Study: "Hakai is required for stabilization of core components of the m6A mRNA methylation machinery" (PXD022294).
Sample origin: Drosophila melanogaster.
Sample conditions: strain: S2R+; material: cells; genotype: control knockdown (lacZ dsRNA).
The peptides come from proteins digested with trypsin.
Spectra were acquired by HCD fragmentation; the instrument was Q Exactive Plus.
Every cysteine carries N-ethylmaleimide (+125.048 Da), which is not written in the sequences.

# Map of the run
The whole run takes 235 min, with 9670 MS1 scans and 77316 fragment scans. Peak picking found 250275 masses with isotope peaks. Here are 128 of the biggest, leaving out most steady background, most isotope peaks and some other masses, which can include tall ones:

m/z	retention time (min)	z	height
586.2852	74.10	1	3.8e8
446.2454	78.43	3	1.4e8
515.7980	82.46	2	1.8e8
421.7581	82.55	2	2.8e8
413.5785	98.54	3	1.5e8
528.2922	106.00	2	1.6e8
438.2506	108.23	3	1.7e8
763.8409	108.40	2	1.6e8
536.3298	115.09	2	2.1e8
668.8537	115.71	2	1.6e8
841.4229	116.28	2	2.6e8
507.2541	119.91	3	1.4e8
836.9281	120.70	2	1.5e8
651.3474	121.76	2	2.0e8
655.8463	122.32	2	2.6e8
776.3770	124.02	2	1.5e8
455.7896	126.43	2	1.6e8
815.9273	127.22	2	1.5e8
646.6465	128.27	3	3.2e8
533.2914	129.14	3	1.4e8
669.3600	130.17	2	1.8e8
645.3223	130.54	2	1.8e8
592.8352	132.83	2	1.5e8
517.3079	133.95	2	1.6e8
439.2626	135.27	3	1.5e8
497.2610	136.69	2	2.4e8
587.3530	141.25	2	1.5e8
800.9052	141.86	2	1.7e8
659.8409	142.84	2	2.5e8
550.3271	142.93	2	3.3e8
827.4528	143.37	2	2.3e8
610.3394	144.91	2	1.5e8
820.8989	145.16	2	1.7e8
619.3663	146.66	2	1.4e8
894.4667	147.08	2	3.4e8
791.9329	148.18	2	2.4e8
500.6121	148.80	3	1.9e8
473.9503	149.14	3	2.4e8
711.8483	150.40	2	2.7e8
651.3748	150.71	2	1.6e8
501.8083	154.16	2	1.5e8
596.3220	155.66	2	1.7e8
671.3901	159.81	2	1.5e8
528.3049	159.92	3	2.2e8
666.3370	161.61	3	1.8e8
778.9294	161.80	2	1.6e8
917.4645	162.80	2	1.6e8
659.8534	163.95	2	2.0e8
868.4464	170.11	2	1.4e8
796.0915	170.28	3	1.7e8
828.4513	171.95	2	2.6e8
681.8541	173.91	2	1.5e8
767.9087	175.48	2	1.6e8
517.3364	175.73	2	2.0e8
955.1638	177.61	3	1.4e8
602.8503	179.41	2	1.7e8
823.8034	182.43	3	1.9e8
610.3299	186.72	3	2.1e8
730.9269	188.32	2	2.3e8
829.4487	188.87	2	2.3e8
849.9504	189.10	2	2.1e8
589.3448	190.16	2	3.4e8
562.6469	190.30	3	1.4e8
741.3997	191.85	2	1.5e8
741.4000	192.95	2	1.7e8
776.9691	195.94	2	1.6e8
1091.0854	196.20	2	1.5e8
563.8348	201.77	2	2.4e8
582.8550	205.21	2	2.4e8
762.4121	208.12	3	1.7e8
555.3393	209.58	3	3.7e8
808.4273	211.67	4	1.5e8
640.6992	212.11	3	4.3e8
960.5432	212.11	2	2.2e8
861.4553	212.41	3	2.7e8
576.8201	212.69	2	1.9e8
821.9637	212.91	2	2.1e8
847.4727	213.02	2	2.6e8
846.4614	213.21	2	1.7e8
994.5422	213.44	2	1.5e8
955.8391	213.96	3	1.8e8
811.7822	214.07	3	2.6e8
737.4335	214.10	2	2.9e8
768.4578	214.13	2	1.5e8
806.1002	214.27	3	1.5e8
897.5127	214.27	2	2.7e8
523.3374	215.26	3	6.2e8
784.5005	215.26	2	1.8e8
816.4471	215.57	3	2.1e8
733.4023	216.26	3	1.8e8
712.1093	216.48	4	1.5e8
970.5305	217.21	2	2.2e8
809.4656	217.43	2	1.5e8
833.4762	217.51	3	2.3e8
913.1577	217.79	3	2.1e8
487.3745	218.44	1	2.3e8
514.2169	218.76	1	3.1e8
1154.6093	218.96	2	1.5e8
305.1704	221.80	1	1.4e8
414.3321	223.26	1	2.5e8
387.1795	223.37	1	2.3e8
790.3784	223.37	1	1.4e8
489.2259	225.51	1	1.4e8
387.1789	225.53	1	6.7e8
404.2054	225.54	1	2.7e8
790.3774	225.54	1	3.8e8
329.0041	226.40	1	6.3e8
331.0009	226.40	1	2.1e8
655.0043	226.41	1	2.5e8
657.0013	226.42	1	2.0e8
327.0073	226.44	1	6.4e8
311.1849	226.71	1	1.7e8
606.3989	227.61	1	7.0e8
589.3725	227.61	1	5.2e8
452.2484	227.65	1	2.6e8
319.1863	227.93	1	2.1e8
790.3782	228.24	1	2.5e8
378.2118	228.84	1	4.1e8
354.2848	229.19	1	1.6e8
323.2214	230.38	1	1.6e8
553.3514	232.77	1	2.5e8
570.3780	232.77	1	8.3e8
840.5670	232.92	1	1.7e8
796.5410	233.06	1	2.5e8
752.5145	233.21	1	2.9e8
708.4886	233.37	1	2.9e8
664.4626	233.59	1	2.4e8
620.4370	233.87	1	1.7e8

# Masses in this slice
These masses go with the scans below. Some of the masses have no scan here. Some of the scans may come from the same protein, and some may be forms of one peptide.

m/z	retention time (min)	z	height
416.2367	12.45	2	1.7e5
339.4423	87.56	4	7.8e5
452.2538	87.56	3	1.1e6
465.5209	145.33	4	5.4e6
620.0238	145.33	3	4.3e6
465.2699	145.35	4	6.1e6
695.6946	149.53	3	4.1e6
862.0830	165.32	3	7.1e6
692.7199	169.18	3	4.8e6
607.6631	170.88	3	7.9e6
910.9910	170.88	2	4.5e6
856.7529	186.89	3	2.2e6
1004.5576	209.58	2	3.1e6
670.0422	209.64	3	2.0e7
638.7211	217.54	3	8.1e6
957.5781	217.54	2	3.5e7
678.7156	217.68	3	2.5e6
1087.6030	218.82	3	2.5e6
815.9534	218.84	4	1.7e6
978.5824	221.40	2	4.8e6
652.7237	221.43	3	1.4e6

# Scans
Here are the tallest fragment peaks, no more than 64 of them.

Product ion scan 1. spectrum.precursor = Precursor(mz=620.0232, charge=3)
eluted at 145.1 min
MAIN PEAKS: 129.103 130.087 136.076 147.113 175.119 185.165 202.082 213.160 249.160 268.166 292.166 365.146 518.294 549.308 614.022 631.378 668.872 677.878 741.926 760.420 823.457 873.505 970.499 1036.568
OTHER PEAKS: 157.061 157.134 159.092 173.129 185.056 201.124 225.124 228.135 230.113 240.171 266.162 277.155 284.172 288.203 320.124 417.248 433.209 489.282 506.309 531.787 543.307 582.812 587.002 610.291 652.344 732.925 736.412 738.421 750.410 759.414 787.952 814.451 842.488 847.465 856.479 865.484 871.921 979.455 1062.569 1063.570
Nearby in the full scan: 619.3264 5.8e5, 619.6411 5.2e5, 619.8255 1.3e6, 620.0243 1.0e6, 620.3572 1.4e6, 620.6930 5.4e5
Identified fragments: 129.103 -> y1-H2O; 130.087 -> y1-NH3; 136.076 -> Imm-Y; 147.113 -> y1; 185.165 -> a2; 213.160 -> b2; 266.162 -> y2-H2O; 284.172 -> y2; 506.309 -> y8^2+; 549.308 -> y13^3+; 587.002 -> y14^3+; 614.022 -> parent-H2O^3+; 668.872 -> y11-H2O^2+; 677.878 -> y11^2+; 732.925 -> y12-H2O^2+; 738.421 -> b12^2+; 741.926 -> y12^2+; 787.952 -> b13^2+; 814.451 -> y13-H2O^2+; 823.457 -> y13^2+; 856.479 -> b14^2+
Peptide call: VLYKLDDLVRPYVHK
Estimated probability: 99%
Other candidates: nothing close
Source protein: Splicing factor 3B subunit 1 (Sf3b1, Q9VPR5)

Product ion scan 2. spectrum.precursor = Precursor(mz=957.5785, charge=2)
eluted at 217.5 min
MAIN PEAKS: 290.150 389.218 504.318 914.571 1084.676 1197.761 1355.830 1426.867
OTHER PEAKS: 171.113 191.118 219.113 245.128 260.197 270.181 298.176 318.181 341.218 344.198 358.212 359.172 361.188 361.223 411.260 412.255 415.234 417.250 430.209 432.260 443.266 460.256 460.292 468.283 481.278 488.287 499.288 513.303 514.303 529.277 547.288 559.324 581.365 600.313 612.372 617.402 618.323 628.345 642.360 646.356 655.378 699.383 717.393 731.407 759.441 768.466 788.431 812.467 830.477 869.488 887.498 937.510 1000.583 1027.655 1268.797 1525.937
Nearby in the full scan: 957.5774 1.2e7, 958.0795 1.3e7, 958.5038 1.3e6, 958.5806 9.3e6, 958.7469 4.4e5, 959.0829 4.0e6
Identified fragments: 171.113 -> int AV; 191.118 -> a2; 219.113 -> b2; 245.128 -> int PF; 260.197 -> y2; 270.181 -> int AVV; 290.150 -> b3; 298.176 -> int IPS; 318.181 -> int FAV; 341.218 -> int AVVA; 358.212 -> int LPF; 361.223 -> a4; 389.218 -> b4; 411.260 -> int IPSL; 417.250 -> int FAVV; 460.292 -> a5; 488.287 -> b5; 504.318 -> y4; 559.324 -> b6; 617.402 -> y5; 628.345 -> b7-H2O; 646.356 -> b7; 655.378 -> int PSLLPF; 699.383 -> b8-H2O; 717.393 -> b8; 812.467 -> b9-H2O; 830.477 -> b9; 869.488 -> b10-H2O; 887.498 -> b10; 914.571 -> y8; 1000.583 -> b11; 1027.655 -> y9; 1084.676 -> y10; 1197.761 -> y11; 1268.797 -> y12; 1355.830 -> y13; 1426.867 -> y14; 1525.937 -> y15
Peptide call: AFAVVASALGIPSLLPFLK
Estimated probability: 99%
Other candidates: nothing close
Source protein: Splicing factor 3B subunit 1 (Sf3b1, Q9VPR5)

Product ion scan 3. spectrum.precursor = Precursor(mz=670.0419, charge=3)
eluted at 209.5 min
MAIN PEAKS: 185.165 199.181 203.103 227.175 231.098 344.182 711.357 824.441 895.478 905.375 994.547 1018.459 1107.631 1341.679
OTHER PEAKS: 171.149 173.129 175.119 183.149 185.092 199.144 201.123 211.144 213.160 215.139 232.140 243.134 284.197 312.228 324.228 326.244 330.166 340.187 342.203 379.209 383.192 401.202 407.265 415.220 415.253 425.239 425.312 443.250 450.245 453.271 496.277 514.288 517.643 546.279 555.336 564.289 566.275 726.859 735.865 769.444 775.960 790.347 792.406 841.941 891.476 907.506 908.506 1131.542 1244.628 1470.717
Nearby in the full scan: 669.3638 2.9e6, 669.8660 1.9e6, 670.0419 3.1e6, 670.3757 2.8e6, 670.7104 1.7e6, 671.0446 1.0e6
Identified fragments: 175.119 -> y1; 199.181 -> a2; 227.175 -> b2; 312.228 -> int LVV; 324.228 -> int PLL; 326.244 -> b3; 340.187 -> int IEP; 342.203 -> int VIE; 425.312 -> b4; 453.271 -> int IEPL; 546.279 -> y4; 566.275 -> y9^2+; 726.859 -> y12-H2O^2+; 735.865 -> y12^2+; 790.347 -> y6; 792.406 -> y13^2+; 841.941 -> y14^2+; 891.476 -> y15^2+; 905.375 -> y7; 908.506 -> b16-H2O^2+; 1018.459 -> y8; 1131.542 -> y9; 1244.628 -> y10; 1341.679 -> y11; 1470.717 -> y12
Peptide call: ILVVIEPLLIDEDHYAR
Estimated probability: 99%
Other candidates: nothing close
Source protein: Splicing factor 3B subunit 1 (Sf3b1, Q9VPR5)

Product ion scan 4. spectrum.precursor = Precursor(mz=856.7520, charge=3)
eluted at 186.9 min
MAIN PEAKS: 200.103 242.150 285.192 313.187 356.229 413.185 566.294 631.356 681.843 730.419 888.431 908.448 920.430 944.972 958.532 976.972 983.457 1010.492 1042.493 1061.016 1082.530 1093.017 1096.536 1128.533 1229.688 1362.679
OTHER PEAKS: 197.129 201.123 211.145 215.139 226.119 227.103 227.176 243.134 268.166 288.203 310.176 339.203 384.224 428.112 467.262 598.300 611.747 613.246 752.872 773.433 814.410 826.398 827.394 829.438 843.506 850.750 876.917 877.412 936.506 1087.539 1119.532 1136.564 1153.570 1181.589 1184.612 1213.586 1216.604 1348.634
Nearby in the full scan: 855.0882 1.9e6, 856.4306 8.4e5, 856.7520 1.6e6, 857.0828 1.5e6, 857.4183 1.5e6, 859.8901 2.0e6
Identified fragments: 200.103 -> b3; 201.123 -> int IS; 242.150 -> int AGL; 285.192 -> a4; 313.187 -> b4; 356.229 -> a5; 384.224 -> b5; 467.262 -> b6-H2O; 566.294 -> y4; 598.300 -> b7-H2O; 752.872 -> y12^2+; 826.398 -> y13^2+; 850.750 -> parent-H2O^3+; 876.917 -> y14^2+; 877.412 -> y14^2+ iso1; 888.431 -> y15-CH4SO^2+; 908.448 -> y7; 920.430 -> y15^2+; 944.972 -> y16-CH4SO^2+; 976.972 -> y16^2+; 1010.492 -> y17-CH4SO^2+; 1042.493 -> y17^2+; 1061.016 -> y18-CH4SO^2+; 1093.017 -> y18^2+; 1096.536 -> y19-CH4SO^2+; 1119.532 -> y9-NH3; 1128.533 -> y19^2+; 1136.564 -> y9; 1181.589 -> y21-CH4SO^2+; 1213.586 -> y21^2+; 1348.634 -> y11
Peptide call: AAGLATMISTM(+15.99)RPDIDNIDEYVR
Estimated probability: 99%
Other candidates: nothing close
Source protein: Splicing factor 3B subunit 1 (Sf3b1, Q9VPR5)

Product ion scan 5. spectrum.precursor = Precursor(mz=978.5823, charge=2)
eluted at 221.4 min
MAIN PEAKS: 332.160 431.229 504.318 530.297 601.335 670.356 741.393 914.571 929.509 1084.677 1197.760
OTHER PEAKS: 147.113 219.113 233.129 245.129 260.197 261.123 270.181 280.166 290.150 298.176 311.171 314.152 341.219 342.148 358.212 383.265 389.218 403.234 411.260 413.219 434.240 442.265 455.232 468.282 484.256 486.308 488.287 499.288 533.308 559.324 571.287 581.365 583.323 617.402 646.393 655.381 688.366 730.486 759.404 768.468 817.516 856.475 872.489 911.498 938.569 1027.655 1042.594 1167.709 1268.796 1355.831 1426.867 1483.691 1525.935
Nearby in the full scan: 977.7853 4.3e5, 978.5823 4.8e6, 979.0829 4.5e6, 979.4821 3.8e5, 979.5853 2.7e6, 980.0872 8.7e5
Compared with scan 2, this peptide measures about 42.01 Da heavier. The peaks in common include that scan's y8, y9, y10, y11, y12, y13, y14 and y15. Moved by the same mass: that scan's b2 to 261.123, b3 to 332.160, b4 to 431.229, b5 to 530.297, b6 to 601.335.
Identified fragments: 147.113 -> y1; 219.113 -> int FA; 233.129 -> a2; 245.129 -> int PF; 260.197 -> y2; 261.123 -> b2; 270.181 -> int AVV; 280.166 -> int IPS-H2O; 298.176 -> int IPS; 314.152 -> b3-H2O; 332.160 -> b3; 341.219 -> int AVVA; 358.212 -> int LPF; 403.234 -> a4; 411.260 -> int IPSL; 413.219 -> b4-H2O; 431.229 -> b4; 486.308 -> y4-H2O; 504.318 -> y4; 530.297 -> b5; 583.323 -> b6-H2O; 601.335 -> b6; 617.402 -> y5; 655.381 -> int PSLLPF; 670.356 -> b7-H2O; 688.366 -> b7; 730.486 -> y6; 741.393 -> b8-H2O; 759.404 -> b8; 817.516 -> y7; 872.489 -> b9; 911.498 -> b10-H2O; 914.571 -> y8; 929.509 -> b10; 1027.655 -> y9; 1042.594 -> b11; 1084.677 -> y10; 1197.760 -> y11; 1268.796 -> y12; 1355.831 -> y13; 1426.867 -> y14; 1525.935 -> y15
Peptide call: (+42.01)-AFAVVASALGIPSLLPFLK
Estimated probability: 90%
Other candidates: nothing close
Source protein: Splicing factor 3B subunit 1 (Sf3b1, Q9VPR5)

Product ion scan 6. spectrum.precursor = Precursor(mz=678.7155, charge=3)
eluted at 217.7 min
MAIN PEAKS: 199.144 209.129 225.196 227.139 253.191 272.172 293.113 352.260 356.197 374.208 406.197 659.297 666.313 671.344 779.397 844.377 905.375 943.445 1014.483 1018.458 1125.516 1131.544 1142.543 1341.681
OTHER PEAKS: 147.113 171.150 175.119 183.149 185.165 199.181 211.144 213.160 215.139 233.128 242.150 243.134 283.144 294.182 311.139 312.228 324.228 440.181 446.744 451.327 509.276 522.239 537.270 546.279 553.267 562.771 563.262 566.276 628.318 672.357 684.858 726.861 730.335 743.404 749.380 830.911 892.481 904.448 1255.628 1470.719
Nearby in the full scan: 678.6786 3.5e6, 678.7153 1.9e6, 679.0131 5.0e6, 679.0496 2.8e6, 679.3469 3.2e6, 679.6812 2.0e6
Against scan 3, the neutral mass is about 26.02 Da heavier. Recurring here: that scan's y1, y4, y7, y8, y9, y9^2+, y11 and y12. Moved by the same mass: scan 3's b2 to 253.191, b3 to 352.260, b4 to 451.327.
Identified fragments: 175.119 -> y1; 225.196 -> a2; 253.191 -> b2; 312.228 -> int LVV; 324.228 -> int PLL; 352.260 -> b3; 451.327 -> b4; 546.279 -> y4; 566.276 -> y9^2+; 671.344 -> y11^2+; 726.861 -> y12-H2O^2+; 905.375 -> y7; 1018.458 -> y8; 1131.544 -> y9; 1341.681 -> y11; 1470.719 -> y12
Peptide call: (+26.02)-ILVVIEPLLIDEDHYAR
Estimated probability: 85%
Other candidates: nothing close
Source protein: Splicing factor 3B subunit 1 (Sf3b1, Q9VPR5)

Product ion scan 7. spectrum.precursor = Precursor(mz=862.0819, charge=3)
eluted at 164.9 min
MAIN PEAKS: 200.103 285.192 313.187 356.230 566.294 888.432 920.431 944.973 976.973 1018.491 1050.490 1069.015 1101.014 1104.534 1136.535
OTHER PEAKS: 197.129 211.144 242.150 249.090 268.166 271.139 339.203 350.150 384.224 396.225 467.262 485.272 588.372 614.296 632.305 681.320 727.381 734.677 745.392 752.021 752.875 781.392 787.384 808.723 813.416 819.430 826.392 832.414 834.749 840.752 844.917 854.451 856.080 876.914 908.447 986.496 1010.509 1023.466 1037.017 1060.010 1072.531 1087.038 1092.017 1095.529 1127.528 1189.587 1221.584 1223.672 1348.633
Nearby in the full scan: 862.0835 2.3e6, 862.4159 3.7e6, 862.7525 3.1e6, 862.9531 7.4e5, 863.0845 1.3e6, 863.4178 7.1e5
Relative to scan 4, this peptide measures about 15.99 Da heavier. Shared peaks include scan 4's y4, y7, y11, y12^2+, y13^2+, y14^2+, y15^2+ and y16^2+. Moved by the same mass, divided by the ion's charge: scan 4's y17^2+ to 1050.490, y18^2+ to 1101.014, y19^2+ to 1136.535, y21^2+ to 1221.584.
Identified fragments: 200.103 -> b3; 242.150 -> int AGL; 249.090 -> int TM(+15.99); 285.192 -> a4; 313.187 -> b4; 356.230 -> a5; 384.224 -> b5; 467.262 -> b6-H2O; 485.272 -> b6; 566.294 -> y4; 614.296 -> b7-H2O; 632.305 -> b7; 681.320 -> y5; 727.381 -> b8-H2O; 745.392 -> b8; 752.875 -> y12^2+; 781.392 -> b15^2+; 826.392 -> y13^2+; 840.752 -> parent-CH4SO^3+; 844.917 -> y14-CH4SO^2+; 856.080 -> parent-H2O^3+; 876.914 -> y14^2+; 888.432 -> y15-CH4SO^2+; 908.447 -> y7; 920.431 -> y15^2+; 944.973 -> y16-CH4SO^2+; 976.973 -> y16^2+; 1018.491 -> y17-CH4SO^2+; 1023.466 -> y8; 1050.490 -> y17^2+; 1069.015 -> y18-CH4SO^2+; 1092.017 -> y18-H2O^2+; 1101.014 -> y18^2+; 1104.534 -> y19-CH4SO^2+; 1127.528 -> y19-H2O^2+; 1136.535 -> y19^2+; 1189.587 -> y21-CH4SO^2+; 1221.584 -> y21^2+; 1348.633 -> y11
Peptide call: AAGLATM(+15.99)ISTM(+15.99)RPDIDNIDEYVR
Estimated probability: 99%
Other candidates: nothing close
Source protein: Splicing factor 3B subunit 1 (Sf3b1, Q9VPR5)

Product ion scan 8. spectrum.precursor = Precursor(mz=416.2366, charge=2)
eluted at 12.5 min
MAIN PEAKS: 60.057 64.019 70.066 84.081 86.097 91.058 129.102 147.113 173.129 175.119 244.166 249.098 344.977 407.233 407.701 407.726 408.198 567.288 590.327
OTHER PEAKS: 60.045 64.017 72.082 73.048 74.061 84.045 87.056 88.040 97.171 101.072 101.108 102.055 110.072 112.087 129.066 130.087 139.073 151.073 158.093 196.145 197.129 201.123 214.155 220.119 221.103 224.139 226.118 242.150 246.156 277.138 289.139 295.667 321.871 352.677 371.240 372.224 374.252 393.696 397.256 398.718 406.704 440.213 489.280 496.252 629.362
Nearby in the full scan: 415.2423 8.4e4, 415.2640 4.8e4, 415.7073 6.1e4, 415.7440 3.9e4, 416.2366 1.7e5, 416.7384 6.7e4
Identified fragments: 74.061 -> Imm-T; 84.045 -> Imm-Q-NH3; 84.081 -> Imm-K-NH3; 86.097 -> Imm-L/I; 88.040 -> Imm-D; 101.072 -> a1; 101.108 -> Imm-K; 112.087 -> Imm-R-NH3; 158.093 -> y1-NH3; 175.119 -> y1; 214.155 -> a2; 224.139 -> b2-H2O; 242.150 -> b2; 246.156 -> y2; 295.667 -> y5^2+; 374.252 -> y3; 407.233 -> parent-H2O^2+; 407.726 -> parent-NH3^2+; 440.213 -> b4-H2O; 489.280 -> y4; 590.327 -> y5
Peptide call: QITDKAR
Estimated probability: 99%
Other candidates: nothing close
Source protein: Splicing factor 3B subunit 1 (Sf3b1, Q9VPR5)

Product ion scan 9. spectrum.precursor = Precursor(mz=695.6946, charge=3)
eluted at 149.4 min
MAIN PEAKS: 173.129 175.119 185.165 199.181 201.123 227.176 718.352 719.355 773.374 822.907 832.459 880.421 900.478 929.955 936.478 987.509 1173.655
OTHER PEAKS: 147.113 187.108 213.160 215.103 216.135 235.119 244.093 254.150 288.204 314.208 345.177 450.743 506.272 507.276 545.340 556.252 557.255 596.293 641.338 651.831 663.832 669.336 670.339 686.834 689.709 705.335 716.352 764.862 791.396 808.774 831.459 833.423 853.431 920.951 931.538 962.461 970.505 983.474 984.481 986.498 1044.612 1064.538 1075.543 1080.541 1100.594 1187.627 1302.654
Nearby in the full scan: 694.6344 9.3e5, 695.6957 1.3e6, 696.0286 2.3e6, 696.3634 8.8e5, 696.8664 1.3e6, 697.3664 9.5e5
Identified fragments: 173.129 -> int SL-CO; 175.119 -> y1; 185.165 -> int LV-CO; 187.108 -> int VD-CO; 199.181 -> a2; 201.123 -> int SL; 213.160 -> int LV; 215.103 -> int VD; 227.176 -> b2; 244.093 -> int NE; 450.743 -> y7^2+; 545.340 -> y4; 651.831 -> y11^2+; 716.352 -> y12^2+; 764.862 -> y13-NH3^2+; 773.374 -> y13^2+; 822.907 -> y14^2+; 880.421 -> y15^2+; 900.478 -> y7; 920.951 -> y16-H2O^2+; 929.955 -> y16^2+; 986.498 -> y17^2+; 987.509 -> y8; 1100.594 -> y9; 1187.627 -> y10; 1302.654 -> y11
Peptide call: LLVDVNEDSLSPEELKER
Estimated probability: 99%
Other candidates: nothing close
Source protein: Splicing factor 3B subunit 1 (Sf3b1, Q9VPR5)

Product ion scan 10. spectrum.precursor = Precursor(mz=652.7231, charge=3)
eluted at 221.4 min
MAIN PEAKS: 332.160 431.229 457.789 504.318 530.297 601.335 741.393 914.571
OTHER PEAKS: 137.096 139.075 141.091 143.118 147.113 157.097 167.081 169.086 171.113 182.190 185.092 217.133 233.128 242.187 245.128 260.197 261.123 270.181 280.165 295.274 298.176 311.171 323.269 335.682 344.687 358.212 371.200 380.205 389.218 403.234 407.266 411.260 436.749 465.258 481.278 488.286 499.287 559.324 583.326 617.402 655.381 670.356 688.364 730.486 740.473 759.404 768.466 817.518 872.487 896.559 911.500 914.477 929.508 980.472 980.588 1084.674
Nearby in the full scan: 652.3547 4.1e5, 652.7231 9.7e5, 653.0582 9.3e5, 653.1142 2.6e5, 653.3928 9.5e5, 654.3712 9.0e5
Same neutral mass as scan 5, in a different charge state and at about the same time. Recurring here: scan 5's y1, y2, y4, y5, y6, y7, y8 and y10.
Identified fragments: 143.118 -> int AV-CO; 147.113 -> y1; 157.097 -> int PS-CO; 167.081 -> int PS-H2O; 171.113 -> int AV; 185.092 -> int PS; 217.133 -> int PF-CO; 233.128 -> a2; 242.187 -> y2-H2O; 245.128 -> int PF; 260.197 -> y2; 261.123 -> b2; 270.181 -> int AVV; 280.165 -> int IPS-H2O; 298.176 -> int IPS; 332.160 -> b3; 358.212 -> int LPF; 403.234 -> a4; 407.266 -> y3; 411.260 -> int IPSL; 431.229 -> b4; 457.789 -> y8^2+; 504.318 -> y4; 530.297 -> b5; 583.326 -> b6-H2O; 601.335 -> b6; 617.402 -> y5; 655.381 -> int PSLLPF; 670.356 -> b7-H2O; 688.364 -> b7; 730.486 -> y6; 741.393 -> b8-H2O; 759.404 -> b8; 817.518 -> y7; 872.487 -> b9; 896.559 -> y8-H2O; 911.500 -> b10-H2O; 914.571 -> y8; 929.508 -> b10; 1084.674 -> y10
Peptide call: (+42.01)-AFAVVASALGIPSLLPFLK
Estimated probability: 85%
Other candidates: nothing close
Source protein: Splicing factor 3B subunit 1 (Sf3b1, Q9VPR5)

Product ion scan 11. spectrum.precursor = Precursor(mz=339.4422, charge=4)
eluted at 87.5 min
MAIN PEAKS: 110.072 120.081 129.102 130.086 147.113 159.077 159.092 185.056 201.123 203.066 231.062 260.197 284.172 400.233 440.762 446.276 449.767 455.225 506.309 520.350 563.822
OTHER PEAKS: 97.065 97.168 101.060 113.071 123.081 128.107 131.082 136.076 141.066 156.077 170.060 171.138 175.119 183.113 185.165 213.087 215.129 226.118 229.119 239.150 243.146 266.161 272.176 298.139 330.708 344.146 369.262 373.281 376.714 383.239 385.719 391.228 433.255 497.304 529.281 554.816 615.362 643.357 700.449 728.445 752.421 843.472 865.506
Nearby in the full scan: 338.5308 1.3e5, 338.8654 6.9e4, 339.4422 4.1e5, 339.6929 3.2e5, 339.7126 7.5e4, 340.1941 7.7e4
Relative to scan 1, this peptide measures about 503.31 Da lighter. The peaks in common include that scan's y1, y2 and y8^2+.
Identified fragments: 110.072 -> Imm-H; 129.102 -> y1-H2O; 130.086 -> y1-NH3; 136.076 -> Imm-Y; 147.113 -> y1; 201.123 -> a2; 229.119 -> b2; 266.161 -> y2-H2O; 284.172 -> y2; 344.146 -> b3; 369.262 -> int LVR; 383.239 -> y3; 400.233 -> y6^2+; 449.767 -> y7^2+; 506.309 -> y8^2+; 529.281 -> y4-NH3; 554.816 -> y9-H2O^2+; 563.822 -> y9^2+; 643.357 -> y5
Peptide call: LDDLVRPYVHK
Estimated probability: 99%
Other candidates: nothing close
Source protein: Splicing factor 3B subunit 1 (Sf3b1, Q9VPR5)

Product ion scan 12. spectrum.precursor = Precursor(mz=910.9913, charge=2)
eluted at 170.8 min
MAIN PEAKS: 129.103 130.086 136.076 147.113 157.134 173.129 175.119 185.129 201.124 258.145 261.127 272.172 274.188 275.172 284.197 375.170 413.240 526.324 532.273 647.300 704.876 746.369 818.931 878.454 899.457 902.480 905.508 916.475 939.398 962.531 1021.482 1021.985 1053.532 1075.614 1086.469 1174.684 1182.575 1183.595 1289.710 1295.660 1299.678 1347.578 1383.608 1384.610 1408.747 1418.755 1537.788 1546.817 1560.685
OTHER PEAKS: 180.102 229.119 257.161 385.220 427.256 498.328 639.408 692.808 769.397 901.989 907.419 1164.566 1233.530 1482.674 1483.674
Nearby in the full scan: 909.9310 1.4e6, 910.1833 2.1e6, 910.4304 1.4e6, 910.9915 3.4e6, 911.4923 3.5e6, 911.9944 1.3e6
Identified fragments: 129.103 -> y1-H2O; 130.086 -> y1-NH3; 147.113 -> y1; 157.134 -> a2; 185.129 -> b2; 201.124 -> int VE-CO; 229.119 -> int VE; 257.161 -> y2-H2O; 258.145 -> y2-NH3; 275.172 -> y2; 284.197 -> b3; 385.220 -> y3-H2O; 413.240 -> b4; 498.328 -> a5; 526.324 -> b5; 532.273 -> y4; 639.408 -> b6; 647.300 -> y5; 704.876 -> y12^2+; 746.369 -> y6; 769.397 -> y13^2+; 818.931 -> y14^2+; 901.989 -> parent-H2O^2+; 902.480 -> parent-NH3^2+; 905.508 -> b8; 916.475 -> y8; 962.531 -> b9; 1053.532 -> y9; 1075.614 -> b10; 1164.566 -> y10-H2O; 1174.684 -> b11; 1182.575 -> y10; 1289.710 -> b12; 1295.660 -> y11; 1408.747 -> y12; 1418.755 -> b13; 1537.788 -> y13; 1546.817 -> b14
Peptide call: ALVEIIEHGLVDEQQK
Estimated probability: 99%
Other candidates: nothing close
Source protein: Splicing factor 3B subunit 1 (Sf3b1, Q9VPR5)

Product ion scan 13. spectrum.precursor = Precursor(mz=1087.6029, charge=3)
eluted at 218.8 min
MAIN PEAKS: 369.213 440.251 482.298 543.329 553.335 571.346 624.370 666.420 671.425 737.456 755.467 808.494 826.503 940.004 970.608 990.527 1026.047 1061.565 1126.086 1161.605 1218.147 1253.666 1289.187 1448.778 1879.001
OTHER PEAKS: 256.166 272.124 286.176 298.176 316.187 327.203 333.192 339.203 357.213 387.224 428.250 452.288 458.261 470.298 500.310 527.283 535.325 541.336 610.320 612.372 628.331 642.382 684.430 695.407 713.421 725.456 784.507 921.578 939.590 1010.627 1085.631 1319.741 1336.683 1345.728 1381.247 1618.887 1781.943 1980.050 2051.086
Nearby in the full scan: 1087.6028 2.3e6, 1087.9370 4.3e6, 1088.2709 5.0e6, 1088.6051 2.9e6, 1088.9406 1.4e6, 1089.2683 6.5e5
Identified fragments: 256.166 -> int ALA; 272.124 -> int AEA; 286.176 -> int ITA; 298.176 -> b3-H2O; 316.187 -> b3; 327.203 -> int AIAA; 333.192 -> y2; 357.213 -> int TALA; 369.213 -> b4-H2O; 387.224 -> b4; 482.298 -> b5-H2O; 500.310 -> b5; 543.329 -> y4; 553.335 -> b6-H2O; 571.346 -> b6; 666.420 -> b7-H2O; 671.425 -> y5; 684.430 -> b7; 737.456 -> b8-H2O; 755.467 -> b8; 784.507 -> y6; 808.494 -> b9-H2O; 826.503 -> b9; 921.578 -> b10-H2O; 939.590 -> b10; 940.004 -> y16^2+; 970.608 -> y8; 990.527 -> y17^2+; 1010.627 -> b11; 1026.047 -> y18^2+; 1061.565 -> y19^2+; 1085.631 -> y9; 1126.086 -> y20^2+; 1161.605 -> y21^2+; 1218.147 -> y22^2+; 1253.666 -> y23^2+; 1289.187 -> y24^2+; 1319.741 -> y11; 1345.728 -> y25^2+; 1381.247 -> y26^2+; 1448.778 -> y12; 1618.887 -> y14; 1781.943 -> y15; 1879.001 -> y16; 1980.050 -> y17; 2051.086 -> y18
Peptide call: TITALAIAALAEAATPYGIESFDSVLKPLWK
Estimated probability: 99%
Other candidates: nothing close
Source protein: Splicing factor 3B subunit 1 (Sf3b1, Q9VPR5)

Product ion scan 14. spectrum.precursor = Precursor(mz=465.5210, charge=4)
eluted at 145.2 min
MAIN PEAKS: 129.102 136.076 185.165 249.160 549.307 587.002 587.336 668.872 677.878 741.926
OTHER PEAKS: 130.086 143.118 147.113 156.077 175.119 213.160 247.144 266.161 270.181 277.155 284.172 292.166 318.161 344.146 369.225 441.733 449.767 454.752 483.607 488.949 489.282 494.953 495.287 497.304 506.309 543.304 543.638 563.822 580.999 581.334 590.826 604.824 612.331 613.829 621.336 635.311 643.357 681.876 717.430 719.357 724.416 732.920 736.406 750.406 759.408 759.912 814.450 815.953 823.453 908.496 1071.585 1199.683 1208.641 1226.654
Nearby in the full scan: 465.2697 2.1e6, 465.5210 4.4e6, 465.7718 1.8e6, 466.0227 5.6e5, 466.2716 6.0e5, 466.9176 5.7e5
Identified fragments: 129.102 -> y1-H2O; 130.086 -> y1-NH3; 136.076 -> Imm-Y; 147.113 -> y1; 185.165 -> a2; 213.160 -> b2; 249.160 -> int LY-CO; 266.161 -> y2-H2O; 277.155 -> int LY; 284.172 -> y2; 292.166 -> int YK; 344.146 -> int LDD; 449.767 -> y7^2+; 494.953 -> y12^3+; 495.287 -> y12^3+ iso1; 506.309 -> y8^2+; 549.307 -> y13^3+; 563.822 -> y9^2+; 587.002 -> y14^3+; 587.336 -> y14^3+ iso1; 612.331 -> y10-H2O^2+; 621.336 -> y10^2+; 643.357 -> y5; 668.872 -> y11-H2O^2+; 677.878 -> y11^2+; 732.920 -> y12-H2O^2+; 741.926 -> y12^2+; 814.450 -> y13-H2O^2+; 823.453 -> y13^2+
Peptide call: VLYKLDDLVRPYVHK via the M+1 peak
Estimated probability: 99%
Other candidates: nothing close
Source protein: Splicing factor 3B subunit 1 (Sf3b1, Q9VPR5)

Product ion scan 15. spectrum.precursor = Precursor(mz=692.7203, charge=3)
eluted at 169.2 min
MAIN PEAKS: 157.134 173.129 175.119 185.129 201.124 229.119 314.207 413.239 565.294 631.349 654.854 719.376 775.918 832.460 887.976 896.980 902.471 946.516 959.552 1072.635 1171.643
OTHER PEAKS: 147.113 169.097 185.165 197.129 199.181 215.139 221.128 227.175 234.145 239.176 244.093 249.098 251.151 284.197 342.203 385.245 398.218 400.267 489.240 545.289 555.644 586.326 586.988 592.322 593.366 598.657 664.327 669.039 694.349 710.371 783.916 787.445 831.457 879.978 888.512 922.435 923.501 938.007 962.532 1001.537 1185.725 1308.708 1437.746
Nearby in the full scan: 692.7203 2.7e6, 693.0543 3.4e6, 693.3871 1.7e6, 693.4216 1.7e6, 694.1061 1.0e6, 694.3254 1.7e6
Compared with scan 12, the neutral mass is about 255.17 Da heavier. The peaks in common include scan 12's b2, b3, b4 and b9. Moved by the same mass: that scan's y4 to 787.445 (y6 here), y5 to 902.471 (y7 here), y6 to 1001.537 (y8 here), y8 to 1171.643 (y10 here), y9 to 1308.708 (y11 here).
Identified fragments: 157.134 -> a2; 175.119 -> y1; 185.129 -> b2; 199.181 -> int II-CO; 201.124 -> int VE-CO; 227.175 -> int II; 229.119 -> int VE; 284.197 -> b3; 342.203 -> int LVE; 385.245 -> a4; 413.239 -> b4; 586.326 -> y10^2+; 631.349 -> y16^3+; 654.854 -> y11^2+; 669.039 -> y17^3+; 710.371 -> y12-H2O^2+; 719.376 -> y12^2+; 775.918 -> y13^2+; 787.445 -> y6; 832.460 -> y14^2+; 887.976 -> y15-H2O^2+; 896.980 -> y15^2+; 902.471 -> y7; 938.007 -> y16-NH3^2+; 946.516 -> y16^2+; 962.532 -> b9; 1001.537 -> y8; 1171.643 -> y10; 1308.708 -> y11; 1437.746 -> y12
Peptide call: ALVEIIEHGLVDEQQKVR
Estimated probability: 99%
Other candidates: nothing close
Source protein: Splicing factor 3B subunit 1 (Sf3b1, Q9VPR5)

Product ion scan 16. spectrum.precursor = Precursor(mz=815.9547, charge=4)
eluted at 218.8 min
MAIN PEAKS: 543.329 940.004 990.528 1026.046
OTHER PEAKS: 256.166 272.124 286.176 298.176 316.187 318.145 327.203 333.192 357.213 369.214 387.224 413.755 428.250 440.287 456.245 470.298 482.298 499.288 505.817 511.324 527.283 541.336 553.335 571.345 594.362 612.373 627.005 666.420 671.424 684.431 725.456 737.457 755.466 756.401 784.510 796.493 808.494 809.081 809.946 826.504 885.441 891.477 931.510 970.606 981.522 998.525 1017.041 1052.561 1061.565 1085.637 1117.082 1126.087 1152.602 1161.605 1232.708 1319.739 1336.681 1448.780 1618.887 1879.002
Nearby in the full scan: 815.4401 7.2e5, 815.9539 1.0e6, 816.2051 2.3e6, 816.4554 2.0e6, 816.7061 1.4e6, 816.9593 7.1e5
The same neutral mass as scan 13, in a different charge state and at about the same time. Shared peaks include that scan's y14, y16, y16^2+, y17^2+, y18^2+, y19^2+, y20^2+ and y21^2+.
Identified fragments: 256.166 -> int ALA; 272.124 -> int AEA; 286.176 -> int ITA; 298.176 -> b3-H2O; 316.187 -> b3; 318.145 -> int PYG; 327.203 -> int AIAA; 333.192 -> y2; 357.213 -> int TALA; 369.214 -> b4-H2O; 387.224 -> b4; 482.298 -> b5-H2O; 543.329 -> y4; 553.335 -> b6-H2O; 571.345 -> b6; 627.005 -> y16^3+; 666.420 -> b7-H2O; 671.424 -> y5; 684.431 -> b7; 737.457 -> b8-H2O; 755.466 -> b8; 784.510 -> y6; 808.494 -> b9-H2O; 809.946 -> y14^2+; 826.504 -> b9; 891.477 -> y15^2+; 940.004 -> y16^2+; 970.606 -> y8; 981.522 -> y17-H2O^2+; 990.528 -> y17^2+; 1017.041 -> y18-H2O^2+; 1026.046 -> y18^2+; 1052.561 -> y19-H2O^2+; 1061.565 -> y19^2+; 1085.637 -> y9; 1117.082 -> y20-H2O^2+; 1126.087 -> y20^2+; 1152.602 -> y21-H2O^2+; 1161.605 -> y21^2+; 1232.708 -> y10; 1319.739 -> y11; 1448.780 -> y12; 1618.887 -> y14; 1879.002 -> y16
Peptide call: TITALAIAALAEAATPYGIESFDSVLKPLWK
Estimated probability: 99%
Other candidates: nothing close
Source protein: Splicing factor 3B subunit 1 (Sf3b1, Q9VPR5)

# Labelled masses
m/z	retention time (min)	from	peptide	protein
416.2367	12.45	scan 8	QITDKAR	Sf3b1
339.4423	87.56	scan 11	LDDLVRPYVHK	Sf3b1
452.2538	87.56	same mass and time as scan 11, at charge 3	LDDLVRPYVHK	Sf3b1
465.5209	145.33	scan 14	VLYKLDDLVRPYVHK via the M+1 peak	Sf3b1
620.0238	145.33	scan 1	VLYKLDDLVRPYVHK	Sf3b1
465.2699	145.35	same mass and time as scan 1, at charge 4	VLYKLDDLVRPYVHK	Sf3b1
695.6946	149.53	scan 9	LLVDVNEDSLSPEELKER	Sf3b1
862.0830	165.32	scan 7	AAGLATM(+15.99)ISTM(+15.99)RPDIDNIDEYVR	Sf3b1
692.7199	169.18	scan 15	ALVEIIEHGLVDEQQKVR	Sf3b1
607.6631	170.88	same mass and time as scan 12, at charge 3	ALVEIIEHGLVDEQQK	Sf3b1
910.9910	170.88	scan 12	ALVEIIEHGLVDEQQK	Sf3b1
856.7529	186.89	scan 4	AAGLATMISTM(+15.99)RPDIDNIDEYVR	Sf3b1
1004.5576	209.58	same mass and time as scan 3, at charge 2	ILVVIEPLLIDEDHYAR	Sf3b1
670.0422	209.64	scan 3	ILVVIEPLLIDEDHYAR	Sf3b1
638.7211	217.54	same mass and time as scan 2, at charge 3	AFAVVASALGIPSLLPFLK	Sf3b1
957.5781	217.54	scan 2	AFAVVASALGIPSLLPFLK	Sf3b1
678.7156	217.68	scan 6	(+26.02)-ILVVIEPLLIDEDHYAR	Sf3b1
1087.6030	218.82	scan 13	TITALAIAALAEAATPYGIESFDSVLKPLWK	Sf3b1
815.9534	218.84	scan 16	TITALAIAALAEAATPYGIESFDSVLKPLWK	Sf3b1
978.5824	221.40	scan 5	(+42.01)-AFAVVASALGIPSLLPFLK	Sf3b1
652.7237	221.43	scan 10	(+42.01)-AFAVVASALGIPSLLPFLK	Sf3b1

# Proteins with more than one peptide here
- Scans 1, 2, 3, 4, 5, 6, 7, 8, 9, 10, 11, 12, 13, 14, 15 and 16: 10 peptides of Splicing factor 3B subunit 1 (Sf3b1, Q9VPR5). These scans cover residues 514-531, 554-560, 595-626, 639-661, 667-685 and 721-769 of its 1340 residues.